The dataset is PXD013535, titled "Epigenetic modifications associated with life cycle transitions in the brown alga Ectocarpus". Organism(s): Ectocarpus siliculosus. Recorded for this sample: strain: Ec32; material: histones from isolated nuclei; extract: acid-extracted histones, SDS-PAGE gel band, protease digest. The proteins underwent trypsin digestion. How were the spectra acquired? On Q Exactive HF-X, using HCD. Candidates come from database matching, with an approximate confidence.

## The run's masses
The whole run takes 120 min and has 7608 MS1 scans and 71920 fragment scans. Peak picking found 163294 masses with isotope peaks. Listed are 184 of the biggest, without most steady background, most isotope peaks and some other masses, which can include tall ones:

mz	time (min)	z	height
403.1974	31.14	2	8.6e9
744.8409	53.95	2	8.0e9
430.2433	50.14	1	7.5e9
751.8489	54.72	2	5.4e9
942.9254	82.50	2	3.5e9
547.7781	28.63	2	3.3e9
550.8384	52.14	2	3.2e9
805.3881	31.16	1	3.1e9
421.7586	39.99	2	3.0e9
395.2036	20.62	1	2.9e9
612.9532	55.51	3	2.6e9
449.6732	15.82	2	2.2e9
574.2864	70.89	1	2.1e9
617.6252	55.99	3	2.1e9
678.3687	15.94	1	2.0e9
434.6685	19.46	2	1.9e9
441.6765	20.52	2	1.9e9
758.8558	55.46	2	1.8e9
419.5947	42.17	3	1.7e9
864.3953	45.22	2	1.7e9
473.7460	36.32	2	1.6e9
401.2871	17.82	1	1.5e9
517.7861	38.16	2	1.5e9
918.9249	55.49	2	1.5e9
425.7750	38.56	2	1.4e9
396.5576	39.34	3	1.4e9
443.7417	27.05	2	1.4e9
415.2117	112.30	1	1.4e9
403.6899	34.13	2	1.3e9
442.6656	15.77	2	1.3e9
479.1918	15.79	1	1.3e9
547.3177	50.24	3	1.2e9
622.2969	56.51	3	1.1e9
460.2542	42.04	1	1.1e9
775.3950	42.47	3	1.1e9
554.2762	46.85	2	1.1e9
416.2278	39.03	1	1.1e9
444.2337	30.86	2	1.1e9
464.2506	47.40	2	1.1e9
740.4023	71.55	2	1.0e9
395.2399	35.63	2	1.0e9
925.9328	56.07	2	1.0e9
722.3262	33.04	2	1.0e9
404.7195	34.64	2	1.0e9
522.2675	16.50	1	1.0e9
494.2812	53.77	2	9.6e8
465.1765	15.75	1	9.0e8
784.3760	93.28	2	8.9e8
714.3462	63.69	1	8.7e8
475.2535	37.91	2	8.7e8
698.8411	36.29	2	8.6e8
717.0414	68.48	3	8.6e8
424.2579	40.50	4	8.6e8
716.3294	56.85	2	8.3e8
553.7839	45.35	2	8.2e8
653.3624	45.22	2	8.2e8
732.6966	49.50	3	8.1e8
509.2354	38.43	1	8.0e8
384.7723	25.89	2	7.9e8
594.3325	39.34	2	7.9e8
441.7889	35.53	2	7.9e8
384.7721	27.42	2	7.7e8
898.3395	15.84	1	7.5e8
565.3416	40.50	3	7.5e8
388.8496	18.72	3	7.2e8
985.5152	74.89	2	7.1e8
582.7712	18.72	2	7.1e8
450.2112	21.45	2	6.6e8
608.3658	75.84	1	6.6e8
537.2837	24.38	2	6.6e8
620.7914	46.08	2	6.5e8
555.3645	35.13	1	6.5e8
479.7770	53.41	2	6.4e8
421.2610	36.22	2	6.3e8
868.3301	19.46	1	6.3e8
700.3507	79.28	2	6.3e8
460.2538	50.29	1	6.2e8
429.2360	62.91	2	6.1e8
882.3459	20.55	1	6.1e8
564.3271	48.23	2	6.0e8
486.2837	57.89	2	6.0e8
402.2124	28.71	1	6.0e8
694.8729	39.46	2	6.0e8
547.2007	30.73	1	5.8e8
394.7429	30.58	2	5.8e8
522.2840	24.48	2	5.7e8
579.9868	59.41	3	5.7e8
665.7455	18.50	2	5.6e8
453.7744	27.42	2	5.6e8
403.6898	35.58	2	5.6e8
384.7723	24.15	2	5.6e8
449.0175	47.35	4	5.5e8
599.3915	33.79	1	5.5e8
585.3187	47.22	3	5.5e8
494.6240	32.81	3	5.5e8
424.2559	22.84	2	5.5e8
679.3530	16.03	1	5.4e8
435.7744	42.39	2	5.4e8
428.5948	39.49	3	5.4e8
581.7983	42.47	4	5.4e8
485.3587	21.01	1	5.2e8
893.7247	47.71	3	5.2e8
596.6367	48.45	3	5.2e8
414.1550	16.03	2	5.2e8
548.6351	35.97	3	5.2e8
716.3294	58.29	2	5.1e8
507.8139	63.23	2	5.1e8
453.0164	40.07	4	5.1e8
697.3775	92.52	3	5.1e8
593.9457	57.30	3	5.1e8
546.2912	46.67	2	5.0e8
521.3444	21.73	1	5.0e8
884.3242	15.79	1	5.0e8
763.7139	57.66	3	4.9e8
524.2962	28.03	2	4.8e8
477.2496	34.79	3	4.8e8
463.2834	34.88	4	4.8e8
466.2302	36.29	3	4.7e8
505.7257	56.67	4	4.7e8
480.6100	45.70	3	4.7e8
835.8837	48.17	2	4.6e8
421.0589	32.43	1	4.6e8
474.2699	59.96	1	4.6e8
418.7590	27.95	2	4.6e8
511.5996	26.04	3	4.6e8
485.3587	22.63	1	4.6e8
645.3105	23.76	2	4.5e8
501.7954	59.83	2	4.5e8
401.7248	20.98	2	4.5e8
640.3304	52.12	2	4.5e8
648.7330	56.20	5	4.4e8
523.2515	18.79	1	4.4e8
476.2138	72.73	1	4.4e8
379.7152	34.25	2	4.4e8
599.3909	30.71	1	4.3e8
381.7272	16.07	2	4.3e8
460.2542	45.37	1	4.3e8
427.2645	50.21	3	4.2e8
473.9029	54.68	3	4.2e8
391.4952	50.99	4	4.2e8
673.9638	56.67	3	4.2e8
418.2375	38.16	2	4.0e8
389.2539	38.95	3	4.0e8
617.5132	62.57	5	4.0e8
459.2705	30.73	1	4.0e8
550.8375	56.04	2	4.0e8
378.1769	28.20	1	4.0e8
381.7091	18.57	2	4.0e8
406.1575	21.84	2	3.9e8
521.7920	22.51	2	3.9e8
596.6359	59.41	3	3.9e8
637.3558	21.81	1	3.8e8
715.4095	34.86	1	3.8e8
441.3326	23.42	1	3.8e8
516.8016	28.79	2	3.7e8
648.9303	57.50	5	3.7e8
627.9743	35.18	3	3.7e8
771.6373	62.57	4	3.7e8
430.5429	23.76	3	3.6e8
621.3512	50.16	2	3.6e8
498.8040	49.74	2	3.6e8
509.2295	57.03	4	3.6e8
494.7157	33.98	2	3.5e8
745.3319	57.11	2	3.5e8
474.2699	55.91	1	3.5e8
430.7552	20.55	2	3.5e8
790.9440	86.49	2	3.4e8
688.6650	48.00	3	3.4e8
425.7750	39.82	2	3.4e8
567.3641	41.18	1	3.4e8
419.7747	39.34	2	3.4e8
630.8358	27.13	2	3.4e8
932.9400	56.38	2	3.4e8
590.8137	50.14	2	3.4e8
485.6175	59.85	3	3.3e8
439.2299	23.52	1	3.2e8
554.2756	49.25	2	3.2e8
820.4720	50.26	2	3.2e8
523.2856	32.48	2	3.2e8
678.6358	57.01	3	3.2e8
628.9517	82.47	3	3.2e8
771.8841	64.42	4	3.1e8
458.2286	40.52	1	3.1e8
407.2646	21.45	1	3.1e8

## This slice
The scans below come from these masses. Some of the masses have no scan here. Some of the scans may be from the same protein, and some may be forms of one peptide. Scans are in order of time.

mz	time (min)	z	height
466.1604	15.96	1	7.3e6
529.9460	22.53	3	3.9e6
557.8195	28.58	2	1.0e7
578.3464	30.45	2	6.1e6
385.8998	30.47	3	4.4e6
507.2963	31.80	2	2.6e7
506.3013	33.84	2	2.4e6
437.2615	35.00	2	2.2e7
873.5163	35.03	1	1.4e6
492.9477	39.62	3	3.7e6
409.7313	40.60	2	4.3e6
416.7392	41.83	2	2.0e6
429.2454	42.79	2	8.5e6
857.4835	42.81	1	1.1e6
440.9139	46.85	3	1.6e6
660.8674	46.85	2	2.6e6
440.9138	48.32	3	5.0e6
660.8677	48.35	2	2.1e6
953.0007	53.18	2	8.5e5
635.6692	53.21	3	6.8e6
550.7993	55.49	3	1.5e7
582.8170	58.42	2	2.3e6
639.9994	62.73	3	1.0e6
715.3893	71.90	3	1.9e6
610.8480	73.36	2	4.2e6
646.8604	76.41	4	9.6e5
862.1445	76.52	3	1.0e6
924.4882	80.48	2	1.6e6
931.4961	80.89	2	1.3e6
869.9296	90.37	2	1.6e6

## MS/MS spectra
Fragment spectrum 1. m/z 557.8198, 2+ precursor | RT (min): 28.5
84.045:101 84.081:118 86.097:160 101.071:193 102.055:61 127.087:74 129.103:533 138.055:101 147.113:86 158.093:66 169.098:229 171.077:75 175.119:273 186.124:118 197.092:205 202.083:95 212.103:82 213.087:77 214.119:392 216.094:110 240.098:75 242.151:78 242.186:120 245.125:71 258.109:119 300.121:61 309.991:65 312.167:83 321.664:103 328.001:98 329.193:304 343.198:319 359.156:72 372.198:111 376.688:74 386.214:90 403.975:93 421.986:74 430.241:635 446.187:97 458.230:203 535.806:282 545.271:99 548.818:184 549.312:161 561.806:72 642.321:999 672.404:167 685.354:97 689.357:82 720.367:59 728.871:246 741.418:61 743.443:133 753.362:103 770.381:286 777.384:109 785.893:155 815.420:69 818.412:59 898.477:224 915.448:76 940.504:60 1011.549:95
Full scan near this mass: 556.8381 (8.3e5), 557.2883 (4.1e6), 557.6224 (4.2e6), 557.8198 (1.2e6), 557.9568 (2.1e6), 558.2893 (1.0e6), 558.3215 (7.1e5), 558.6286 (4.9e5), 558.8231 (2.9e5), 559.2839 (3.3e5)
Proposed sequence: TNRAPLSLSR
Confidence in the match: 90%
Source protein: Cytoplasmic ribosomal protein L18 (Esi_0017_0105, D7FML2)
Annotated peaks: 86.097 is L/I immonium; 158.093 is y1-17; 175.119 is y1; 216.094 is b2; 245.125 is y2-17; 372.198 is b3; 548.818 is prec-18(2+); 549.312 is prec-17(2+); 672.404 is y6; 743.443 is y7; 940.504 is b9
Likely co-fragmented peptide: VNSTEQLKQPDTPGR/3 at m/z 557.29, with 214.119 is b2; 329.193 is y3; 430.241 is y4; 642.321 is y6; 770.381 is y7; 898.477 is y8

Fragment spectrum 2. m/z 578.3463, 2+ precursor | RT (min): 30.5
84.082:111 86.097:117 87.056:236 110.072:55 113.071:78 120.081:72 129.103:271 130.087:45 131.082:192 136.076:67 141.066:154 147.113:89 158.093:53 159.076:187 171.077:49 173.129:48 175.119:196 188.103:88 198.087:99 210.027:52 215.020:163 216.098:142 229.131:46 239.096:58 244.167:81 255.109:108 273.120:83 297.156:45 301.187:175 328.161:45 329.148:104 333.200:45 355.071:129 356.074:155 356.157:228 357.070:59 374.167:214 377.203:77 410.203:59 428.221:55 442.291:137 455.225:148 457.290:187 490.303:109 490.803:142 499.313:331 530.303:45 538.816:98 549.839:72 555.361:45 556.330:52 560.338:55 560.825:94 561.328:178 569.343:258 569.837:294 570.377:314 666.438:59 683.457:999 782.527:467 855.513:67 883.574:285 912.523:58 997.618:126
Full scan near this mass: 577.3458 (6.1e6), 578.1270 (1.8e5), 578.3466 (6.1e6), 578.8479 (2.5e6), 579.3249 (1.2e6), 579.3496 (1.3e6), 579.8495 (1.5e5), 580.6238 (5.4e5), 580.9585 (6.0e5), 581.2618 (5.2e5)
Proposed sequence: GTNTVLLRGPK
Confidence in the match: 99%
Source protein: Cytoplasmic ribosomal protein L18 (Esi_0017_0105, D7FML2)
Annotated peaks: 84.082 is K-17 immonium; 86.097 is L/I immonium; 87.056 is N immonium; 129.103 is y1-18; 130.087 is y1-17; 131.082 is a2; 141.066 is b2-18; 147.113 is y1; 159.076 is b2; 188.103 is int TN-28; 198.087 is int TN-18; 216.098 is int TN; 244.167 is y2; 255.109 is b3-18; 273.120 is b3; 301.187 is y3; 356.157 is b4-18; 374.167 is b4; 442.291 is y8(2+); 455.225 is b5-18; 457.290 is y4; 490.303 is y9-18(2+); 490.803 is y9-17(2+); 499.313 is y9(2+); 549.839 is y10(2+); 569.343 is prec-18(2+); 569.837 is prec-17(2+); 570.377 is y5; 666.438 is y6-17; 683.457 is y6; 782.527 is y7; 855.513 is b8; 883.574 is y8; 912.523 is b9; 997.618 is y9

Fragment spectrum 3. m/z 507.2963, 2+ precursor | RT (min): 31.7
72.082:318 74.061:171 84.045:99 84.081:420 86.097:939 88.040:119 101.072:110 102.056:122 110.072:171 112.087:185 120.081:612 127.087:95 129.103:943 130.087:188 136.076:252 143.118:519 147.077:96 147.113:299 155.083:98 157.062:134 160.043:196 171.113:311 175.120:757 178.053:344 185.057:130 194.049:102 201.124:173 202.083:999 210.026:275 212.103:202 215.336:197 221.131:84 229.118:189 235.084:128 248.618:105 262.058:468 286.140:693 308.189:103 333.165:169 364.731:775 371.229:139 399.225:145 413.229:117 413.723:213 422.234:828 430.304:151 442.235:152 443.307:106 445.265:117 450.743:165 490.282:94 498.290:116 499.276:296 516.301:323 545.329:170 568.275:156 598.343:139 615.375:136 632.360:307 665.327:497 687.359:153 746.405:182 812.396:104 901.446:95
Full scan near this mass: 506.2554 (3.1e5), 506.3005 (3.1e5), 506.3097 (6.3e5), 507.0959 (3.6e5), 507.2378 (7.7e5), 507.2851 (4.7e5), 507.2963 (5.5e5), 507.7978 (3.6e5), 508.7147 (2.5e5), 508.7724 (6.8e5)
Proposed sequence: GIDLVAGGRR
Confidence in the match: 99%
Source protein: Cytoplasmic ribosomal protein L18 (Esi_0017_0105, D7FML2)
Annotated peaks: 72.082 is V immonium; 86.097 is L/I immonium; 88.040 is D immonium; 112.087 is R-17 immonium; 143.118 is a2; 171.113 is b2; 175.120 is y1; 286.140 is b3; 308.189 is y6(2+); 364.731 is y7(2+); 371.229 is a4; 399.225 is b4; 445.265 is y4; 498.290 is b5; 499.276 is y5-17; 516.301 is y5; 598.343 is y6-17; 615.375 is y6

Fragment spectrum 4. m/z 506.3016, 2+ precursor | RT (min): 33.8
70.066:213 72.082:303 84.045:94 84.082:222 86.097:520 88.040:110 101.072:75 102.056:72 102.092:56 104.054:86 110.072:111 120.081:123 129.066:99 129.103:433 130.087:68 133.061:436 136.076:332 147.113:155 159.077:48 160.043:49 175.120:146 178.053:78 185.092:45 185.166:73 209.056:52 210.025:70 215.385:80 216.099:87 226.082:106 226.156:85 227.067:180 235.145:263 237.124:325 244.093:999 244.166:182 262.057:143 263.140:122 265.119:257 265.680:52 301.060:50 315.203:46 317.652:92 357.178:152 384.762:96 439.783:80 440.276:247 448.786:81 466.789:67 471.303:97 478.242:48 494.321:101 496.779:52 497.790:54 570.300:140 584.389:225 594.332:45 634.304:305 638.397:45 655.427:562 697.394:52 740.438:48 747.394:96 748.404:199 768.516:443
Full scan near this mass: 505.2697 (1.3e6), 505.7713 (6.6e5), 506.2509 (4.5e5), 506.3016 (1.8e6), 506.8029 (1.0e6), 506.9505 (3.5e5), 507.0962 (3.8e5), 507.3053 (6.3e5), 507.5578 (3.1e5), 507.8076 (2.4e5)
Proposed sequence: DQLALRAPK
Confidence in the match: 99%
Source protein: Cytoplasmic ribosomal protein L18 (Esi_0017_0105, D7FML2)
Annotated peaks: 70.066 is P immonium; 84.045 is Q-17 immonium; 84.082 is K-17 immonium; 86.097 is L/I immonium; 88.040 is a1; 101.072 is Q immonium; 129.103 is y1-18; 130.087 is y1-17; 147.113 is y1; 216.099 is a2; 226.082 is b2-18; 226.156 is y2-18; 227.067 is b2-17; 244.093 is b2; 244.166 is y2; 315.203 is y3; 357.178 is b3; 384.762 is y7(2+); 440.276 is y8-17(2+); 448.786 is y8(2+); 471.303 is y4; 497.790 is prec-17(2+); 584.389 is y5; 638.397 is y6-17; 655.427 is y6; 697.394 is b6; 768.516 is y7

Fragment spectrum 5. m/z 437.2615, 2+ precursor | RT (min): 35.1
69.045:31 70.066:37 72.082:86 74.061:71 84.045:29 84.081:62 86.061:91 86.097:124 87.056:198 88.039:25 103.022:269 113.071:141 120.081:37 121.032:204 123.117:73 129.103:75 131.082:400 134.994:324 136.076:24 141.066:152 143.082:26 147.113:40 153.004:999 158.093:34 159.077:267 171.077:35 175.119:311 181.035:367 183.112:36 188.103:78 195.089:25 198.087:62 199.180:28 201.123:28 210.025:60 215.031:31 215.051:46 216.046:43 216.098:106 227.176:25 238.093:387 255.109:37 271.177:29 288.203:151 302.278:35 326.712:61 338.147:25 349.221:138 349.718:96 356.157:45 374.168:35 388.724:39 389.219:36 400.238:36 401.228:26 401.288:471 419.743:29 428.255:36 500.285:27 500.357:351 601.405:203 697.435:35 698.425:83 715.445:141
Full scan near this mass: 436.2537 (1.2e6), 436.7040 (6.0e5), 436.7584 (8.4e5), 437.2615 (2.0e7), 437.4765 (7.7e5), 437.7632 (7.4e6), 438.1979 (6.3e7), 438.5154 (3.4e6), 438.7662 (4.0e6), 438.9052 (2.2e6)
Against scan 2, the neutral mass is about 282.17 Da lighter. Recurring here: scan 2's b2 and b4. Moved by the same mass: that scan's y4 to 175.119 (y1 here), y5 to 288.203 (y2 here), y6 to 401.288 (y3 here), y7 to 500.357 (y4 here), y8 to 601.405 (y5 here).
Proposed sequence: GTNTVLLR
Confidence in the match: 99%
Source protein: Cytoplasmic ribosomal protein L18 (Esi_0017_0105, D7FML2)
Annotated peaks: 72.082 is V immonium; 74.061 is T immonium; 86.097 is L/I immonium; 87.056 is N immonium; 131.082 is a2; 141.066 is b2-18; 158.093 is y1-17; 159.077 is b2; 175.119 is y1; 183.112 is int TV-18; 188.103 is int TN-28; 198.087 is int TN-18; 199.180 is int LL-28; 201.123 is int TV; 216.098 is int TN; 227.176 is int LL; 255.109 is b3-18; 271.177 is y2-17; 288.203 is y2; 349.221 is y6-18(2+); 349.718 is y6-17(2+); 356.157 is b4-18; 374.168 is b4; 400.238 is y7-17(2+); 401.288 is y3; 428.255 is prec-18(2+); 500.357 is y4; 601.405 is y5; 697.435 is y6-18; 698.425 is y6-17; 715.445 is y6

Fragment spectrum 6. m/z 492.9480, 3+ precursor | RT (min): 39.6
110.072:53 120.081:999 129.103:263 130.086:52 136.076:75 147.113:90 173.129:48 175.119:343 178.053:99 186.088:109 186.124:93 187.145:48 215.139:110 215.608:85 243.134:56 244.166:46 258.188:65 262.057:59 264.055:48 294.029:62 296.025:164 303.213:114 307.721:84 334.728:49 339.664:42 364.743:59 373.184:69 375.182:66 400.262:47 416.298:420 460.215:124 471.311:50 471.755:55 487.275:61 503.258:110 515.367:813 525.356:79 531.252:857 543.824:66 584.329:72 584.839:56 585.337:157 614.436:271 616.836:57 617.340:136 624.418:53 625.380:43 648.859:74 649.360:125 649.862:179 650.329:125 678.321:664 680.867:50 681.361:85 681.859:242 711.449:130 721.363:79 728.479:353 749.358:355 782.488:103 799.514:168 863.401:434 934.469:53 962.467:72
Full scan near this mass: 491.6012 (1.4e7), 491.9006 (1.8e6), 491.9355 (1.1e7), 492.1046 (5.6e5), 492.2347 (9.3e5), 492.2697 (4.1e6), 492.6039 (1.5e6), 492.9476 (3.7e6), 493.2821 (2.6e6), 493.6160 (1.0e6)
Proposed sequence: RTDSAFANVVLKR
Confidence in the match: 99%
Source protein: Cytoplasmic ribosomal protein L18 (Esi_0017_0105, D7FML2)
Annotated peaks: 120.081 is F immonium; 175.119 is y1; 186.088 is int AN; 258.188 is y4(2+); 303.213 is y2; 307.721 is y5(2+); 339.664 is b6(2+); 364.743 is y6(2+); 373.184 is b3; 375.182 is b7(2+); 400.262 is y7(2+); 416.298 is y3; 460.215 is b4; 487.275 is prec-17(3+); 503.258 is a5; 515.367 is y4; 531.252 is b5; 543.824 is y10-18(2+); 614.436 is y5; 650.329 is a6; 678.321 is b6; 711.449 is y6-17; 721.363 is a7; 728.479 is y6; 749.358 is b7; 782.488 is y7-17; 799.514 is y7; 863.401 is b8; 934.469 is a9; 962.467 is b9

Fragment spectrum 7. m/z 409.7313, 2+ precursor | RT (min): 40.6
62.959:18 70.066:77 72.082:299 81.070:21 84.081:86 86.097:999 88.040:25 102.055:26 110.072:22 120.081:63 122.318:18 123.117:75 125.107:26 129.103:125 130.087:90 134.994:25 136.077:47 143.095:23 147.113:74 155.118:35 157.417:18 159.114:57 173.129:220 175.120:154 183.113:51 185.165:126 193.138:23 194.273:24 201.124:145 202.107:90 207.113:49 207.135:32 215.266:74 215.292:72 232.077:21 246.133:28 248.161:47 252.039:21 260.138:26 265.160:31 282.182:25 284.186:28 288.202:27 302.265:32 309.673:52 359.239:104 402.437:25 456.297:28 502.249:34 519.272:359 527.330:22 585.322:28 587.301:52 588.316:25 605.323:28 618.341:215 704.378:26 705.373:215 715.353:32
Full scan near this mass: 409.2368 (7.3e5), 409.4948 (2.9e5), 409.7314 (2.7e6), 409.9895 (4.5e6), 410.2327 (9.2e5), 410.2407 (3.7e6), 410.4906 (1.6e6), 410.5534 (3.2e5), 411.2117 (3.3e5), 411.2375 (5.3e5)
Proposed sequence: LSVC[+57.0215]ALR
Confidence in the match: 99%
Source protein: Cytoplasmic ribosomal protein L18 (Esi_0017_0105, D7FML2)
Annotated peaks: 72.082 is V immonium; 86.097 is L/I immonium; 173.129 is a2; 175.120 is y1; 183.113 is b2-18; 201.124 is b2; 232.077 is int C[+57.0215]A; 260.138 is y4(2+); 282.182 is b3-18; 288.202 is y2; 309.673 is y5(2+); 359.239 is y3; 502.249 is y4-17; 519.272 is y4; 618.341 is y5; 705.373 is y6

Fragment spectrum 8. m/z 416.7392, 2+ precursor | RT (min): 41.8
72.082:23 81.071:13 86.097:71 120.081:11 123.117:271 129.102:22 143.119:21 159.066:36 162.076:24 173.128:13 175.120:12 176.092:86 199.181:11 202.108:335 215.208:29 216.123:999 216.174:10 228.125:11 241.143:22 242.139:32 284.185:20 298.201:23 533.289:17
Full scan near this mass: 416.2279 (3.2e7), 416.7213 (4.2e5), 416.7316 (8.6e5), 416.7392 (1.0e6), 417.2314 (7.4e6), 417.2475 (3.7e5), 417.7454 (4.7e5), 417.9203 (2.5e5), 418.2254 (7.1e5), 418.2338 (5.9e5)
Proposed sequence: LSVC[+71.0371]ALR
Confidence in the match: 35%
Source protein: Cytoplasmic ribosomal protein L18 (Esi_0017_0105, D7FML2), if the peptide is right
Annotated peaks: 72.082 is V immonium; 86.097 is L/I immonium; 173.128 is a2; 175.120 is y1; 533.289 is y4

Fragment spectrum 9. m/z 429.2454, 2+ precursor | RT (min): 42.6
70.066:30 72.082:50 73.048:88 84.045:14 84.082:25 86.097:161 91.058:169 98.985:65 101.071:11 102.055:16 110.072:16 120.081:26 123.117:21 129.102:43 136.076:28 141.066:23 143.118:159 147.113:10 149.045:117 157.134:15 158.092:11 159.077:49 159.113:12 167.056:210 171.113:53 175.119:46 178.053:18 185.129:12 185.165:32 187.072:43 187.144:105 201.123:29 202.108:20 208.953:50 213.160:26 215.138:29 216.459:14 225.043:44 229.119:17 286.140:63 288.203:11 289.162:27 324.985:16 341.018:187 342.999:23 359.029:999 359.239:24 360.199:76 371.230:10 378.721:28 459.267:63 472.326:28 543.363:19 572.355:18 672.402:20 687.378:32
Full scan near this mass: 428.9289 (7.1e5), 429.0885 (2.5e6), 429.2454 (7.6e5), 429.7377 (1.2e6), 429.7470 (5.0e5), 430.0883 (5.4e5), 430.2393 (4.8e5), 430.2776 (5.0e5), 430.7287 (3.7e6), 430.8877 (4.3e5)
Relative to scan 3, this peptide measures about 156.10 Da lighter. Recurring here: that scan's b2, b3 and y1. Moved by the same mass: that scan's y4 to 289.162 (y3 here), y5 to 360.199 (y4 here), y6 to 459.267 (y5 here).
Proposed sequence: GIDLVAGGR
Confidence in the match: 99%
Source protein: Cytoplasmic ribosomal protein L18 (Esi_0017_0105, D7FML2)
Annotated peaks: 72.082 is V immonium; 86.097 is L/I immonium; 143.118 is a2; 158.092 is y1-17; 171.113 is b2; 175.119 is y1; 286.140 is b3; 289.162 is y3; 360.199 is y4; 459.267 is y5; 572.355 is y6; 687.378 is y7

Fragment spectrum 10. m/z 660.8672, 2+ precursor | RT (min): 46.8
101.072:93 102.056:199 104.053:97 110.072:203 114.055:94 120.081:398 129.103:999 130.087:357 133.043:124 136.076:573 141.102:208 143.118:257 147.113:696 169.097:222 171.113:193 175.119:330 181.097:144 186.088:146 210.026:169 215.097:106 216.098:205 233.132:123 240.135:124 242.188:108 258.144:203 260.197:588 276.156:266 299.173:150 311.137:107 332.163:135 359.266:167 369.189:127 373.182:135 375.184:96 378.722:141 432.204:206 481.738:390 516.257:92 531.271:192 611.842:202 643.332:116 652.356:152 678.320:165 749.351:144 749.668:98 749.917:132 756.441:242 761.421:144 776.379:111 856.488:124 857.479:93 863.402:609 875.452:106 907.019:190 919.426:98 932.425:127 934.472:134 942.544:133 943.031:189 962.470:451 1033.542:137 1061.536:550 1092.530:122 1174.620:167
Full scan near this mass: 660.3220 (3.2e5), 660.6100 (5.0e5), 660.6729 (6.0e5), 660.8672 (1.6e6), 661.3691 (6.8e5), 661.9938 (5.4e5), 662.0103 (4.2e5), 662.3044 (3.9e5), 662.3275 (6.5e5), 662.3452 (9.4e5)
Relative to scan 6, the neutral mass is about 156.10 Da lighter. Recurring here: that scan's b3, b6, b7, b7(2+), b8 and b9. Shifted by that mass: that scan's y2 to 147.113 (y1 here), y3 to 260.197 (y2 here), y4 to 359.266 (y3 here).
Proposed sequence: RTDSAFANVVLK
Confidence in the match: 99%
Source protein: Cytoplasmic ribosomal protein L18 (Esi_0017_0105, D7FML2)
Annotated peaks: 120.081 is F immonium; 129.103 is y1-18; 130.087 is y1-17; 147.113 is y1; 242.188 is y2-18; 260.197 is y2; 359.266 is y3; 373.182 is b3; 375.184 is b7(2+); 432.204 is b8(2+); 481.738 is b9(2+); 531.271 is b10(2+); 652.356 is prec-17(2+); 678.320 is b6; 749.351 is b7; 863.402 is b8; 934.472 is a9; 962.470 is b9; 1033.542 is a10; 1061.536 is b10; 1174.620 is b11

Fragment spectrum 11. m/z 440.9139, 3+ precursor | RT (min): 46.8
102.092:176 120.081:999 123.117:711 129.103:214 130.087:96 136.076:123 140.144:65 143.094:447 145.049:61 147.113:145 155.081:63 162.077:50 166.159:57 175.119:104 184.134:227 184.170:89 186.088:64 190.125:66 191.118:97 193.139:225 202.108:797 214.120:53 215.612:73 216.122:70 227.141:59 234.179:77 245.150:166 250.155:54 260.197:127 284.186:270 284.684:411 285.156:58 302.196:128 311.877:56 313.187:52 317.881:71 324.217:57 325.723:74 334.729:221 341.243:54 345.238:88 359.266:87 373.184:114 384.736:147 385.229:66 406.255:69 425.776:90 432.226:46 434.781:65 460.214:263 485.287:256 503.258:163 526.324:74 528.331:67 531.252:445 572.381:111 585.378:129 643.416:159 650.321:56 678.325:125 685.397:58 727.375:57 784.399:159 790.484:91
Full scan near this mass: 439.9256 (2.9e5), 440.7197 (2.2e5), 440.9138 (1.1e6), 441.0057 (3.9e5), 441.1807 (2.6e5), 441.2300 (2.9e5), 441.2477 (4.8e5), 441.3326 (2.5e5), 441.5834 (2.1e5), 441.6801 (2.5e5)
Same neutral mass as scan 10, in a different charge state and at about the same time. Recurring here: scan 10's b3, b6, y1, y2 and y3.
Proposed sequence: RTDSAFANVVLK
Confidence in the match: 99%
Source protein: Cytoplasmic ribosomal protein L18 (Esi_0017_0105, D7FML2)
Annotated peaks: 120.081 is F immonium; 129.103 is y1-18; 130.087 is y1-17; 147.113 is y1; 260.197 is y2; 285.156 is int ANV; 313.187 is int NVV; 359.266 is y3; 373.184 is b3; 432.226 is int FANV; 460.214 is b4; 503.258 is a5; 531.252 is b5; 572.381 is y5; 643.416 is y6; 678.325 is b6; 790.484 is y7

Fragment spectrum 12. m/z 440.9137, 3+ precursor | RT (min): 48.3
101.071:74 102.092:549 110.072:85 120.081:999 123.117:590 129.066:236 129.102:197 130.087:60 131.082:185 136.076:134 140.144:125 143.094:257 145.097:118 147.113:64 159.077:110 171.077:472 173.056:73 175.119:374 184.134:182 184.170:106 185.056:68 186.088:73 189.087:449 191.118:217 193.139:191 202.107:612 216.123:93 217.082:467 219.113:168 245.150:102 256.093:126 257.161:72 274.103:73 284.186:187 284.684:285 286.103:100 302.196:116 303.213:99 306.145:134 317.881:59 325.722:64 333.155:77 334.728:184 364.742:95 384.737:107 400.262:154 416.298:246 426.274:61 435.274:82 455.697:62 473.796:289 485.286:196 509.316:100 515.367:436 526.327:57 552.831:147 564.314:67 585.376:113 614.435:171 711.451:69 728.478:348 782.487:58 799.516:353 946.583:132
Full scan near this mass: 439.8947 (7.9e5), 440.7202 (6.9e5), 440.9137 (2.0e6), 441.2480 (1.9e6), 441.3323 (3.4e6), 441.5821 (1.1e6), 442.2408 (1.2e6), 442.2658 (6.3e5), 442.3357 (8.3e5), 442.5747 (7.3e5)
Against scan 6, the neutral mass is about 156.10 Da lighter. The peaks in common include that scan's y2, y3, y4, y5, y6, y6(2+), y7 and y7(2+). Moved by the same mass: scan 6's b3 to 217.082 (b2 here).
Proposed sequence: TDSAFANVVLKR
Confidence in the match: 99%
Source protein: Cytoplasmic ribosomal protein L18 (Esi_0017_0105, D7FML2)
Annotated peaks: 120.081 is F immonium; 131.082 is int SA-28; 159.077 is int SA; 175.119 is y1; 186.088 is int AN; 189.087 is a2; 191.118 is int AF-28; 217.082 is b2; 219.113 is int AF; 256.093 is int DSA-18; 274.103 is int DSA; 286.103 is b3-18; 303.213 is y2; 306.145 is int SAF; 333.155 is int FAN; 364.742 is y6(2+); 400.262 is y7(2+); 416.298 is y3; 426.274 is int NVVL; 473.796 is y8(2+); 509.316 is y9(2+); 515.367 is y4; 552.831 is y10(2+); 614.435 is y5; 711.451 is y6-17; 728.478 is y6; 782.487 is y7-17; 799.516 is y7; 946.583 is y8

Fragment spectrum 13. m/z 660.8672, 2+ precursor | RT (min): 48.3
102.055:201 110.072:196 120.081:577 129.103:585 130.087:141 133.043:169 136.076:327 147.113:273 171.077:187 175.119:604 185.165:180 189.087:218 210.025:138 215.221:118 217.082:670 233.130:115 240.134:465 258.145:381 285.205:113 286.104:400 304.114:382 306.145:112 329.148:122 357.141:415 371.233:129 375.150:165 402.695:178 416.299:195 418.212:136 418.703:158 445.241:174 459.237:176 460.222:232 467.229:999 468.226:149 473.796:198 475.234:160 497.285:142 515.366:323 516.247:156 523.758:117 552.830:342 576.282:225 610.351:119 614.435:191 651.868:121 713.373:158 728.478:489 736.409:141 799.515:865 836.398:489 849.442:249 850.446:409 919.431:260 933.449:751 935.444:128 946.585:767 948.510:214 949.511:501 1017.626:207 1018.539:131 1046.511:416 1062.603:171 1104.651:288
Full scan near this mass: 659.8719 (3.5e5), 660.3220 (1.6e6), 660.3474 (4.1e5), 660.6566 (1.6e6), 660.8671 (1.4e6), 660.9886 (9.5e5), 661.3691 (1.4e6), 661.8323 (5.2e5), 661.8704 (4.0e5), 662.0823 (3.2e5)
Same neutral mass as scan 12, in a different charge state and at about the same time. Recurring here: scan 12's y3, y4, y5, y6, y7, y8, y8(2+) and y10(2+).
Proposed sequence: TDSAFANVVLKR
Confidence in the match: 99%
Source protein: Cytoplasmic ribosomal protein L18 (Esi_0017_0105, D7FML2)
Annotated peaks: 120.081 is F immonium; 175.119 is y1; 189.087 is a2; 217.082 is b2; 285.205 is y2-18; 286.104 is b3-18; 304.114 is b3; 306.145 is int SAF; 357.141 is b4-18; 375.150 is b4; 416.299 is y3; 473.796 is y8(2+); 515.366 is y4; 552.830 is y10(2+); 614.435 is y5; 651.868 is prec-18(2+); 728.478 is y6; 799.515 is y7; 946.585 is y8; 1017.626 is y9; 1104.651 is y10

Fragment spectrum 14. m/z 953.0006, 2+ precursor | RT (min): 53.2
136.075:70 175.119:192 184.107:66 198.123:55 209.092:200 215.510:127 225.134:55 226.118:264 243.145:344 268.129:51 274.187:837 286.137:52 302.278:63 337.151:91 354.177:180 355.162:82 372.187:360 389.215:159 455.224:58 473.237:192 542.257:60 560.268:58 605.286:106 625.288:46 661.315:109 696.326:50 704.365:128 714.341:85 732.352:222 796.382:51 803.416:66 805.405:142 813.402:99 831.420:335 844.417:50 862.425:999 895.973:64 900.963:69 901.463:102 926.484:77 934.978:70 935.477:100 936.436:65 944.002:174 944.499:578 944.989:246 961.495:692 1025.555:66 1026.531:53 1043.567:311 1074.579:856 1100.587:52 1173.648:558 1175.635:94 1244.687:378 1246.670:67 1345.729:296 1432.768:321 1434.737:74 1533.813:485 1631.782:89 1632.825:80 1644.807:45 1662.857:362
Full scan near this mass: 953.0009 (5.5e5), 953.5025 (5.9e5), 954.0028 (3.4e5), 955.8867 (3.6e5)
Proposed sequence: NKETSTAVLVGTVTDDVR
Confidence in the match: 99%
Source protein: Cytoplasmic ribosomal protein L18 (Esi_0017_0105, D7FML2)
Annotated peaks: 175.119 is y1; 225.134 is b2-18; 226.118 is b2-17; 243.145 is b2; 274.187 is y2; 354.177 is b3-18; 355.162 is b3-17; 372.187 is b3; 389.215 is y3; 455.224 is b4-18; 473.237 is b4; 542.257 is b5-18; 560.268 is b5; 605.286 is y5; 661.315 is b6; 704.365 is y6; 714.341 is b7-18; 732.352 is b7; 805.405 is y7; 813.402 is b8-18; 831.420 is b8; 844.417 is y8-18; 862.425 is y8; 895.973 is y17(2+); 926.484 is b9-18; 944.002 is prec-18(2+); 944.499 is b9; 961.495 is y9; 1025.555 is b10-18; 1043.567 is b10; 1074.579 is y10; 1100.587 is b11; 1173.648 is y11; 1244.687 is y12; 1345.729 is y13; 1432.768 is y14; 1533.813 is y15; 1662.857 is y16

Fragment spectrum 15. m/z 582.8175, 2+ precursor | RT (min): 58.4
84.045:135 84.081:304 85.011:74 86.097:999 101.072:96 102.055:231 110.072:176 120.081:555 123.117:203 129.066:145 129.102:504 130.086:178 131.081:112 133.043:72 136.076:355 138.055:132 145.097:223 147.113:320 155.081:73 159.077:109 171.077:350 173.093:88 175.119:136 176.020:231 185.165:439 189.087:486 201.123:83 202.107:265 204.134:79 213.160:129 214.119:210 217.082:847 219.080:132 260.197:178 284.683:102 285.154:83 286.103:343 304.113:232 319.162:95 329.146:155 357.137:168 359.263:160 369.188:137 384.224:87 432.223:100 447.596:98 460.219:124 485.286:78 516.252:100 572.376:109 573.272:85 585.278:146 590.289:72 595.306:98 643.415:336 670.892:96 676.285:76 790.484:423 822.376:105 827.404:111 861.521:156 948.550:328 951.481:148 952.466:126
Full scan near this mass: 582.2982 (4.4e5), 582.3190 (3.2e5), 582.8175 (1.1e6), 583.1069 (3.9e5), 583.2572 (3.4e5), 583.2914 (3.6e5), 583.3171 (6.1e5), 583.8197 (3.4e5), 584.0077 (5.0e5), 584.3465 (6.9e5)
Compared with scan 12, the neutral mass is about 156.10 Da lighter. Shared peaks include that scan's b2. Moved by the same mass: that scan's y2 to 147.113 (y1 here), y3 to 260.197 (y2 here), y4 to 359.263 (y3 here), y6 to 572.376 (y5 here), y7 to 643.415 (y6 here).
Proposed sequence: TDSAFANVVLK
Confidence in the match: 99%
Source protein: Cytoplasmic ribosomal protein L18 (Esi_0017_0105, D7FML2)
Annotated peaks: 84.081 is K-17 immonium; 86.097 is L/I immonium; 120.081 is F immonium; 129.102 is y1-18; 130.086 is y1-17; 131.081 is int SA-28; 147.113 is y1; 159.077 is int SA; 185.165 is int VL-28; 189.087 is a2; 213.160 is int VL; 214.119 is int NV; 217.082 is b2; 260.197 is y2; 285.154 is int ANV; 286.103 is b3-18; 304.113 is b3; 357.137 is b4-18; 359.263 is y3; 384.224 is int ANVV; 432.223 is int FANV; 572.376 is y5; 643.415 is y6; 790.484 is y7; 861.521 is y8; 948.550 is y9

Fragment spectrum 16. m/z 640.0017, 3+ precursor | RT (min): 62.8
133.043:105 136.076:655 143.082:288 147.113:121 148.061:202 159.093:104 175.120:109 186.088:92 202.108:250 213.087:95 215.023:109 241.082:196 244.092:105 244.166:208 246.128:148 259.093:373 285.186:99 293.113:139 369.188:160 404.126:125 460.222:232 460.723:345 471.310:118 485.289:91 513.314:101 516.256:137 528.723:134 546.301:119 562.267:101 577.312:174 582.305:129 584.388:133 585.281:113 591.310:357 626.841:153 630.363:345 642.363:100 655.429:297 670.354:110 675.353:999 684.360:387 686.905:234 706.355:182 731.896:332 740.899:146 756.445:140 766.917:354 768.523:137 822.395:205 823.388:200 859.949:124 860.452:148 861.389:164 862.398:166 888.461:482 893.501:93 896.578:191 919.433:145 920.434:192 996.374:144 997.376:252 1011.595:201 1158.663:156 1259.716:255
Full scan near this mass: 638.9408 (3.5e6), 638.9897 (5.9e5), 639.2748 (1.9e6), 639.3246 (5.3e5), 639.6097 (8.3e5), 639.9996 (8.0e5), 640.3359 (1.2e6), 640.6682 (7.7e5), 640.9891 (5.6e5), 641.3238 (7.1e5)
Against scan 4, the neutral mass is about 906.39 Da heavier. Shared peaks include that scan's y1, y2, y4, y5, y6 and y7.
Proposed sequence: AAGGEC[+57.0215]ITFDQLALRAPK
Confidence in the match: 99%
Source protein: Cytoplasmic ribosomal protein L18 (Esi_0017_0105, D7FML2)
Annotated peaks: 133.043 is C(cam) immonium; 143.082 is b2; 147.113 is y1; 186.088 is int AGG; 244.092 is int GGE; 244.166 is y2; 404.126 is int GGEC[+57.0215]; 471.310 is y4; 584.388 is y5; 630.363 is y11(2+); 655.429 is y6; 686.905 is y12(2+); 766.917 is y13(2+); 768.523 is y7; 859.949 is y15(2+); 860.452 is y15(2+)+i; 888.461 is y16(2+); 896.578 is y8; 1011.595 is y9; 1158.663 is y10; 1259.716 is y11

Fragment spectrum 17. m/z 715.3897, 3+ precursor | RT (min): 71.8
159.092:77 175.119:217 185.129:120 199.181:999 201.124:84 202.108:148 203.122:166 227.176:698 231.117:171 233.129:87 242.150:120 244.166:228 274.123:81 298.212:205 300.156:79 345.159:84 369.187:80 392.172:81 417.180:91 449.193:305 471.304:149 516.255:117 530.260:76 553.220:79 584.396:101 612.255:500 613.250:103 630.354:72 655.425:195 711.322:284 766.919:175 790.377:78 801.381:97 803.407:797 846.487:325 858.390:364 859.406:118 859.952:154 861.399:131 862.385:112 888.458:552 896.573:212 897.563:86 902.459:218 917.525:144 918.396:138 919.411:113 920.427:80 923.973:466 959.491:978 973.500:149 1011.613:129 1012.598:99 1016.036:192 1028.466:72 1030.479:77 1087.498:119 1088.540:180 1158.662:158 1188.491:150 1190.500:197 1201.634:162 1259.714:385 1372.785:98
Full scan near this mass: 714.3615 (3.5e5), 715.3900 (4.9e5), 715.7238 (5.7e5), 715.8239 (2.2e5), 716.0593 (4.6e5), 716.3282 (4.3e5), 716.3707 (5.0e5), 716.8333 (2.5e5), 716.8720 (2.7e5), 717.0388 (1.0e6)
Compared with scan 16, this peptide measures about 226.16 Da heavier. Recurring here: that scan's y8, y9, y10, y11, y11(2+), y13(2+), y15(2+) and y16(2+).
Proposed sequence: ILAAGGEC[+57.0215]ITFDQLALRAPK
Confidence in the match: 99%
Source protein: Cytoplasmic ribosomal protein L18 (Esi_0017_0105, D7FML2)
Annotated peaks: 185.129 is int LA; 199.181 is a2; 227.176 is b2; 242.150 is int QL; 244.166 is y2; 274.123 is int C[+57.0215]I; 298.212 is b3; 471.304 is y4; 584.396 is y5; 630.354 is y11(2+); 655.425 is y6; 766.919 is y13(2+); 859.952 is y15(2+); 888.458 is y16(2+); 896.573 is y8; 923.973 is y17(2+); 959.491 is y18(2+); 1011.613 is y9; 1016.036 is y19(2+); 1158.662 is y10; 1259.714 is y11; 1372.785 is y12

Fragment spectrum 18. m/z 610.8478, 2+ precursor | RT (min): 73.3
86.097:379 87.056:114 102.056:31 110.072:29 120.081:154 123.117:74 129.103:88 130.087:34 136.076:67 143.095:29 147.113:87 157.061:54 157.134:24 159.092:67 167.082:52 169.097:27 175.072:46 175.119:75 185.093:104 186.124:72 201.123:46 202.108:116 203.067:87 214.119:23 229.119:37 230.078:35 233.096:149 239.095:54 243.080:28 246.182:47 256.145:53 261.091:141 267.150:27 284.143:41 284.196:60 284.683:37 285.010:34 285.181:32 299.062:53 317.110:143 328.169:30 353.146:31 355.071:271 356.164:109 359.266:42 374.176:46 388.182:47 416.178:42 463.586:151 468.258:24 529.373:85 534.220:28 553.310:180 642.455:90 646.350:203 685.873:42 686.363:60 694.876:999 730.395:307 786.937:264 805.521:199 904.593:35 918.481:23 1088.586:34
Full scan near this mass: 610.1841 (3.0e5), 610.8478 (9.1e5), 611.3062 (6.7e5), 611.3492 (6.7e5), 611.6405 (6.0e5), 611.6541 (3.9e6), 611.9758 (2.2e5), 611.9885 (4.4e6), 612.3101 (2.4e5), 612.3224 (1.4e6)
Proposed sequence: SDNVYLGLLVK
Confidence in the match: 99%
Source protein: Cytoplasmic ribosomal protein L18 (Esi_0017_0105, D7FML2)
Annotated peaks: 86.097 is L/I immonium; 87.056 is N immonium; 129.103 is y1-18; 130.087 is y1-17; 136.076 is Y immonium; 147.113 is y1; 175.072 is a2; 203.067 is b2; 246.182 is y2; 284.196 is int LGL; 317.110 is b3; 359.266 is y3; 388.182 is a4; 416.178 is b4; 529.373 is y5; 642.455 is y6; 805.521 is y7; 904.593 is y8

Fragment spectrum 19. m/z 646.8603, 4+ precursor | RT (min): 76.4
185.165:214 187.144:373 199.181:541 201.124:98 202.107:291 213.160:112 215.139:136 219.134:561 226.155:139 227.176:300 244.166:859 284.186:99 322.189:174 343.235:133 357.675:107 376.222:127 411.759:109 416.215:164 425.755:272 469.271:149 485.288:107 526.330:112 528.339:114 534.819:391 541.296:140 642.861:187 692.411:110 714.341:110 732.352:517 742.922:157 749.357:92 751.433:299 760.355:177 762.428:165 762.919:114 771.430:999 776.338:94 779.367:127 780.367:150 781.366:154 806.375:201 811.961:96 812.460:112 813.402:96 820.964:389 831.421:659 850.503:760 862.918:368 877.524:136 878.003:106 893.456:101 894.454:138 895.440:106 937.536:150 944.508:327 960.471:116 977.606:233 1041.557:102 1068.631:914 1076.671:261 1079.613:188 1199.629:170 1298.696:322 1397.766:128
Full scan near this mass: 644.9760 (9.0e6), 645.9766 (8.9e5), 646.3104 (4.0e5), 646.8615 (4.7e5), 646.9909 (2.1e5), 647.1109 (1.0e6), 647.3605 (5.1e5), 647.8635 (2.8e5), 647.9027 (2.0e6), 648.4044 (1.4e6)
Against scan 14, this peptide measures about 679.43 Da heavier. Recurring here: scan 14's b7, b8 and b9. Shifted by that mass: scan 14's y3 to 1068.631 (y9 here).
Proposed sequence: NKETSTAVLVGTVTDDVRLLEVPK
Confidence in the match: 90%
Source protein: Cytoplasmic ribosomal protein L18 (Esi_0017_0105, D7FML2)
Annotated peaks: 185.165 is int VL-28; 199.181 is int LL-28; 201.124 is int TV; 213.160 is int VL; 226.155 is y2-18; 227.176 is int LL; 244.166 is y2; 343.235 is y3; 357.675 is b7-18(2+); 416.215 is b8(2+); 534.819 is y9(2+); 642.861 is y11(2+); 714.341 is b7-18; 732.352 is b7; 742.922 is y13(2+); 762.428 is y14-18(2+); 762.919 is y14-17(2+); 771.430 is y14(2+); 811.961 is y15-18(2+); 812.460 is y15-17(2+); 813.402 is b8-18; 820.964 is y15(2+); 831.421 is b8; 944.508 is b9; 1068.631 is y9

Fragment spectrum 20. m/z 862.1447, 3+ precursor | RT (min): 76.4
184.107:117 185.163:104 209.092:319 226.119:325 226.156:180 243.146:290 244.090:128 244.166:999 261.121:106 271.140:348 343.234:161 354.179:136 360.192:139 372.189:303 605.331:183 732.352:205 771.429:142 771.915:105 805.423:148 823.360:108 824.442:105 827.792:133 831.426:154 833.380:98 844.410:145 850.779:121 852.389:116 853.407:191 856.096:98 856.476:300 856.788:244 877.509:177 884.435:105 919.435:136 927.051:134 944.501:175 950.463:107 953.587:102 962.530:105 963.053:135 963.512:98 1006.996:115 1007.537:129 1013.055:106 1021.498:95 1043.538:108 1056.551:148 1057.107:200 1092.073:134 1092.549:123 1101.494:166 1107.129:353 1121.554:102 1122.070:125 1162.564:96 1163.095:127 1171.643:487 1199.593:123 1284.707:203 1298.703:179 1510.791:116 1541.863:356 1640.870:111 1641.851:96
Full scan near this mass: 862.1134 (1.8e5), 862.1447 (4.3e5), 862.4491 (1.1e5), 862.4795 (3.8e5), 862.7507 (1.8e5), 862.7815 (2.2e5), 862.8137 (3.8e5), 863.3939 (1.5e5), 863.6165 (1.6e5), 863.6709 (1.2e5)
The same neutral mass as scan 19, in a different charge state and at about the same time. The peaks in common include scan 19's b7, b8, b9, y2, y3 and y14(2+).
Proposed sequence: NKETSTAVLVGTVTDDVRLLEVPK
Confidence in the match: 90%
Source protein: Cytoplasmic ribosomal protein L18 (Esi_0017_0105, D7FML2)
Annotated peaks: 226.119 is b2-17; 226.156 is y2-18; 243.146 is b2; 244.166 is y2; 343.234 is y3; 354.179 is b3-18; 372.189 is b3; 732.352 is b7; 771.429 is y14(2+); 831.426 is b8; 856.476 is prec-17(3+); 877.509 is y16(2+); 927.051 is y17(2+); 944.501 is b9; 1107.129 is y21(2+); 1171.643 is y22(2+); 1284.707 is y11; 1541.863 is y14

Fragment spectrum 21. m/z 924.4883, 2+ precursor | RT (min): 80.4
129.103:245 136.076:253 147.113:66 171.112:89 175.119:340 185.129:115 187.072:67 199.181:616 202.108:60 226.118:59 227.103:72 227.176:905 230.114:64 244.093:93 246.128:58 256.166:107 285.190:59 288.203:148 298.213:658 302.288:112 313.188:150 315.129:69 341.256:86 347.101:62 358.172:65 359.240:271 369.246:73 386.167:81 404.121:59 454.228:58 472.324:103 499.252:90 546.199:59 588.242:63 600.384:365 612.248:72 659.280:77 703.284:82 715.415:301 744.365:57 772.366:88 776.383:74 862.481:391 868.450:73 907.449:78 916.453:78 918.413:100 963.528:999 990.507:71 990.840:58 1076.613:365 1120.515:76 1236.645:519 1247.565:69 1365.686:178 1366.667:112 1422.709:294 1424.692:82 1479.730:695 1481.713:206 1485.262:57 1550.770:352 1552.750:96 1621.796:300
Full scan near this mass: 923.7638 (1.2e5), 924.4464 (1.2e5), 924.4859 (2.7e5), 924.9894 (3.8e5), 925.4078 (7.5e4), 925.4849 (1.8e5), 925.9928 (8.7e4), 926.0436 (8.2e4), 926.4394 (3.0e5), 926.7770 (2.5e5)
Compared with scan 17, the neutral mass is about 296.19 Da lighter. Shared peaks include that scan's b2 and b3. Shifted by that mass: that scan's y4 to 175.119 (y1 here), y5 to 288.203 (y2 here), y6 to 359.240 (y3 here), y8 to 600.384 (y5 here), y9 to 715.415 (y6 here).
Proposed sequence: ILAAGGEC[+57.0215]ITFDQLALR
Confidence in the match: 99%
Source protein: Cytoplasmic ribosomal protein L18 (Esi_0017_0105, D7FML2)
Annotated peaks: 175.119 is y1; 185.129 is int LA; 187.072 is int GE; 199.181 is a2; 227.176 is b2; 244.093 is int DQ; 256.166 is int LAA; 288.203 is y2; 298.213 is b3; 313.188 is int QLA; 315.129 is int AGGE; 341.256 is a4; 347.101 is int GEC[+57.0215]; 359.240 is y3; 369.246 is b4; 472.324 is y4; 600.384 is y5; 715.415 is y6; 772.366 is b8; 862.481 is y7; 963.528 is y8; 1076.613 is y9; 1236.645 is y10; 1365.686 is y11; 1422.709 is y12; 1479.730 is y13; 1550.770 is y14; 1621.796 is y15

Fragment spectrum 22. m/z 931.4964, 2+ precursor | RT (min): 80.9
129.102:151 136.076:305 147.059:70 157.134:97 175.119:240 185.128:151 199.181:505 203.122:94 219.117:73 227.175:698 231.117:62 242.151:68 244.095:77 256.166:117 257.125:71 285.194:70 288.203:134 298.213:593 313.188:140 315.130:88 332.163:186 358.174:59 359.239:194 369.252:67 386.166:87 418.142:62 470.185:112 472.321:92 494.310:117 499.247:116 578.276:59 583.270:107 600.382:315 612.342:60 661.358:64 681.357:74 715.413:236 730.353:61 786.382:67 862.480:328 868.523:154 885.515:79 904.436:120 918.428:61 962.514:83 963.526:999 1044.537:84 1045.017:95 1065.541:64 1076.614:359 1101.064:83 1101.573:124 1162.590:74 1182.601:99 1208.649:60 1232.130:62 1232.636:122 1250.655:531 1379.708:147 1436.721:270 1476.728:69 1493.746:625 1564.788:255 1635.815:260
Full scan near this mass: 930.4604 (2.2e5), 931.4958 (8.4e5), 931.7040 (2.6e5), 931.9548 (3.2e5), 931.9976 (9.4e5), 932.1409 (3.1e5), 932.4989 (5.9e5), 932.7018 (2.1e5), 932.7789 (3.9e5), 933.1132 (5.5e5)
Against scan 21, the neutral mass is about 14.02 Da heavier. Shared peaks include that scan's y2, y3, y4, y5, y6, y7, y8 and y9. Shifted by that mass: that scan's b8 to 786.382, y11 to 1379.708, y12 to 1436.721, y13 to 1493.746, y14 to 1564.788.
Proposed sequence: ILAAGGE[+14.0157]C[+57.0215]ITFDQLALR
Confidence in the match: 90%
Source protein: Cytoplasmic ribosomal protein L18 (Esi_0017_0105, D7FML2)
Annotated peaks: 157.134 is int LA-28; 175.119 is y1; 185.128 is int LA; 199.181 is a2; 227.175 is b2; 242.151 is int QL; 244.095 is int DQ; 256.166 is int LAA; 257.125 is int AAGG; 288.203 is y2; 298.213 is b3; 313.188 is int QLA; 359.239 is y3; 369.252 is b4; 418.142 is int GGE[+14.0157]C[+57.0215]; 472.321 is y4; 600.382 is y5; 681.357 is y11-18(2+); 715.413 is y6; 786.382 is b8; 862.480 is y7; 963.526 is y8; 1076.614 is y9; 1379.708 is y11; 1436.721 is y12; 1476.728 is y13-17; 1493.746 is y13; 1564.788 is y14; 1635.815 is y15

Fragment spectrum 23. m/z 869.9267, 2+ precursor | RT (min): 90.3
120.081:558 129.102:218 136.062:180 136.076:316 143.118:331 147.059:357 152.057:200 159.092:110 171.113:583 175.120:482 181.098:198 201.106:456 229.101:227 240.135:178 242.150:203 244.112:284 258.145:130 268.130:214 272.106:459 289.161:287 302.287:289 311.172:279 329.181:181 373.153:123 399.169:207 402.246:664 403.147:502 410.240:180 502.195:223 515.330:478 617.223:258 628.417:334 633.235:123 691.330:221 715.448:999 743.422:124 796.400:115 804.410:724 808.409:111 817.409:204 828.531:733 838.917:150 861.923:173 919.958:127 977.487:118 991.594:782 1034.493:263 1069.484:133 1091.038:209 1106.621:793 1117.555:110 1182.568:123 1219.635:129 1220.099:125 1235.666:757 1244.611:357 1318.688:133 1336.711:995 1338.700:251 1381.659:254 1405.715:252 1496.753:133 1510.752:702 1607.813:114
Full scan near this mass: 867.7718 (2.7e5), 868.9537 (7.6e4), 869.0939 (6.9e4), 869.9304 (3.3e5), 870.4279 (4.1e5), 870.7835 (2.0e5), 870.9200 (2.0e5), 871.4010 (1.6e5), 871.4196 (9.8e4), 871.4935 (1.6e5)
Proposed sequence: unknown
Part of the spectrum fits: M[+15.9949]PC[+57.0215]TEDYLSLILNR/2 at m/z 870.92, with 175.120 is y1; 289.161 is y2; 402.246 is y3; 515.330 is y4; 628.417 is y5; 715.448 is y6; 828.531 is y7; 991.594 is y8; 1106.621 is y9; 1235.666 is y10; 1336.711 is y11

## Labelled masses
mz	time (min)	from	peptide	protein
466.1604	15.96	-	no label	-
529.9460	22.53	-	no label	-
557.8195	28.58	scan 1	TNRAPLSLSR	Cytoplasmic ribosomal protein L18 (D7FML2)
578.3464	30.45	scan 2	GTNTVLLRGPK	Cytoplasmic ribosomal protein L18 (D7FML2)
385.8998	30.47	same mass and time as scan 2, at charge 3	GTNTVLLRGPK	Cytoplasmic ribosomal protein L18 (D7FML2)
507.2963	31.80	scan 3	GIDLVAGGRR	Cytoplasmic ribosomal protein L18 (D7FML2)
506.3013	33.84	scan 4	DQLALRAPK	Cytoplasmic ribosomal protein L18 (D7FML2)
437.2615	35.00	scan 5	GTNTVLLR	Cytoplasmic ribosomal protein L18 (D7FML2)
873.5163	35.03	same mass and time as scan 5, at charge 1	GTNTVLLR	Cytoplasmic ribosomal protein L18 (D7FML2)
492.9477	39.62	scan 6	RTDSAFANVVLKR	Cytoplasmic ribosomal protein L18 (D7FML2)
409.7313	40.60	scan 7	LSVC[+57.0215]ALR	Cytoplasmic ribosomal protein L18 (D7FML2)
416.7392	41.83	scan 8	LSVC[+71.0371]ALR (only a guess)	Cytoplasmic ribosomal protein L18 (D7FML2), if the peptide is right
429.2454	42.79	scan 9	GIDLVAGGR	Cytoplasmic ribosomal protein L18 (D7FML2)
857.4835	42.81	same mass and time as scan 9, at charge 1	GIDLVAGGR	Cytoplasmic ribosomal protein L18 (D7FML2)
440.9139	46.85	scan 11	RTDSAFANVVLK	Cytoplasmic ribosomal protein L18 (D7FML2)
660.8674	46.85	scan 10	RTDSAFANVVLK	Cytoplasmic ribosomal protein L18 (D7FML2)
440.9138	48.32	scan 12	TDSAFANVVLKR	Cytoplasmic ribosomal protein L18 (D7FML2)
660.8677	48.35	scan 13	TDSAFANVVLKR	Cytoplasmic ribosomal protein L18 (D7FML2)
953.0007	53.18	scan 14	NKETSTAVLVGTVTDDVR	Cytoplasmic ribosomal protein L18 (D7FML2)
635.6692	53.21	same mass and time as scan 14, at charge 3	NKETSTAVLVGTVTDDVR	Cytoplasmic ribosomal protein L18 (D7FML2)
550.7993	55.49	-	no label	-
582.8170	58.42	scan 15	TDSAFANVVLK	Cytoplasmic ribosomal protein L18 (D7FML2)
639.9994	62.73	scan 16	AAGGEC[+57.0215]ITFDQLALRAPK	Cytoplasmic ribosomal protein L18 (D7FML2)
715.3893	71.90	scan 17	ILAAGGEC[+57.0215]ITFDQLALRAPK	Cytoplasmic ribosomal protein L18 (D7FML2)
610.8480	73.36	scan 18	SDNVYLGLLVK	Cytoplasmic ribosomal protein L18 (D7FML2)
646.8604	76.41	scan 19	NKETSTAVLVGTVTDDVRLLEVPK	Cytoplasmic ribosomal protein L18 (D7FML2)
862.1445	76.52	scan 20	NKETSTAVLVGTVTDDVRLLEVPK	Cytoplasmic ribosomal protein L18 (D7FML2)
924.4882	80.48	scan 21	ILAAGGEC[+57.0215]ITFDQLALR	Cytoplasmic ribosomal protein L18 (D7FML2)
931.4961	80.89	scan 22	ILAAGGE[+14.0157]C[+57.0215]ITFDQLALR	Cytoplasmic ribosomal protein L18 (D7FML2)
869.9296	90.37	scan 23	no label	-

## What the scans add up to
- Scans 1, 2, 3, 4, 5, 6, 7, 9, 10, 11, 12, 13, 14, 15, 16, 17, 18, 19, 20, 21 and 22: 17 peptides of Cytoplasmic ribosomal protein L18 (Esi_0017_0105, D7FML2). These scans cover residues 2-11, 22-32, 40-52, 58-67, 74-104 and 113-143 of its 192 residues. Scan 8 may belong here too.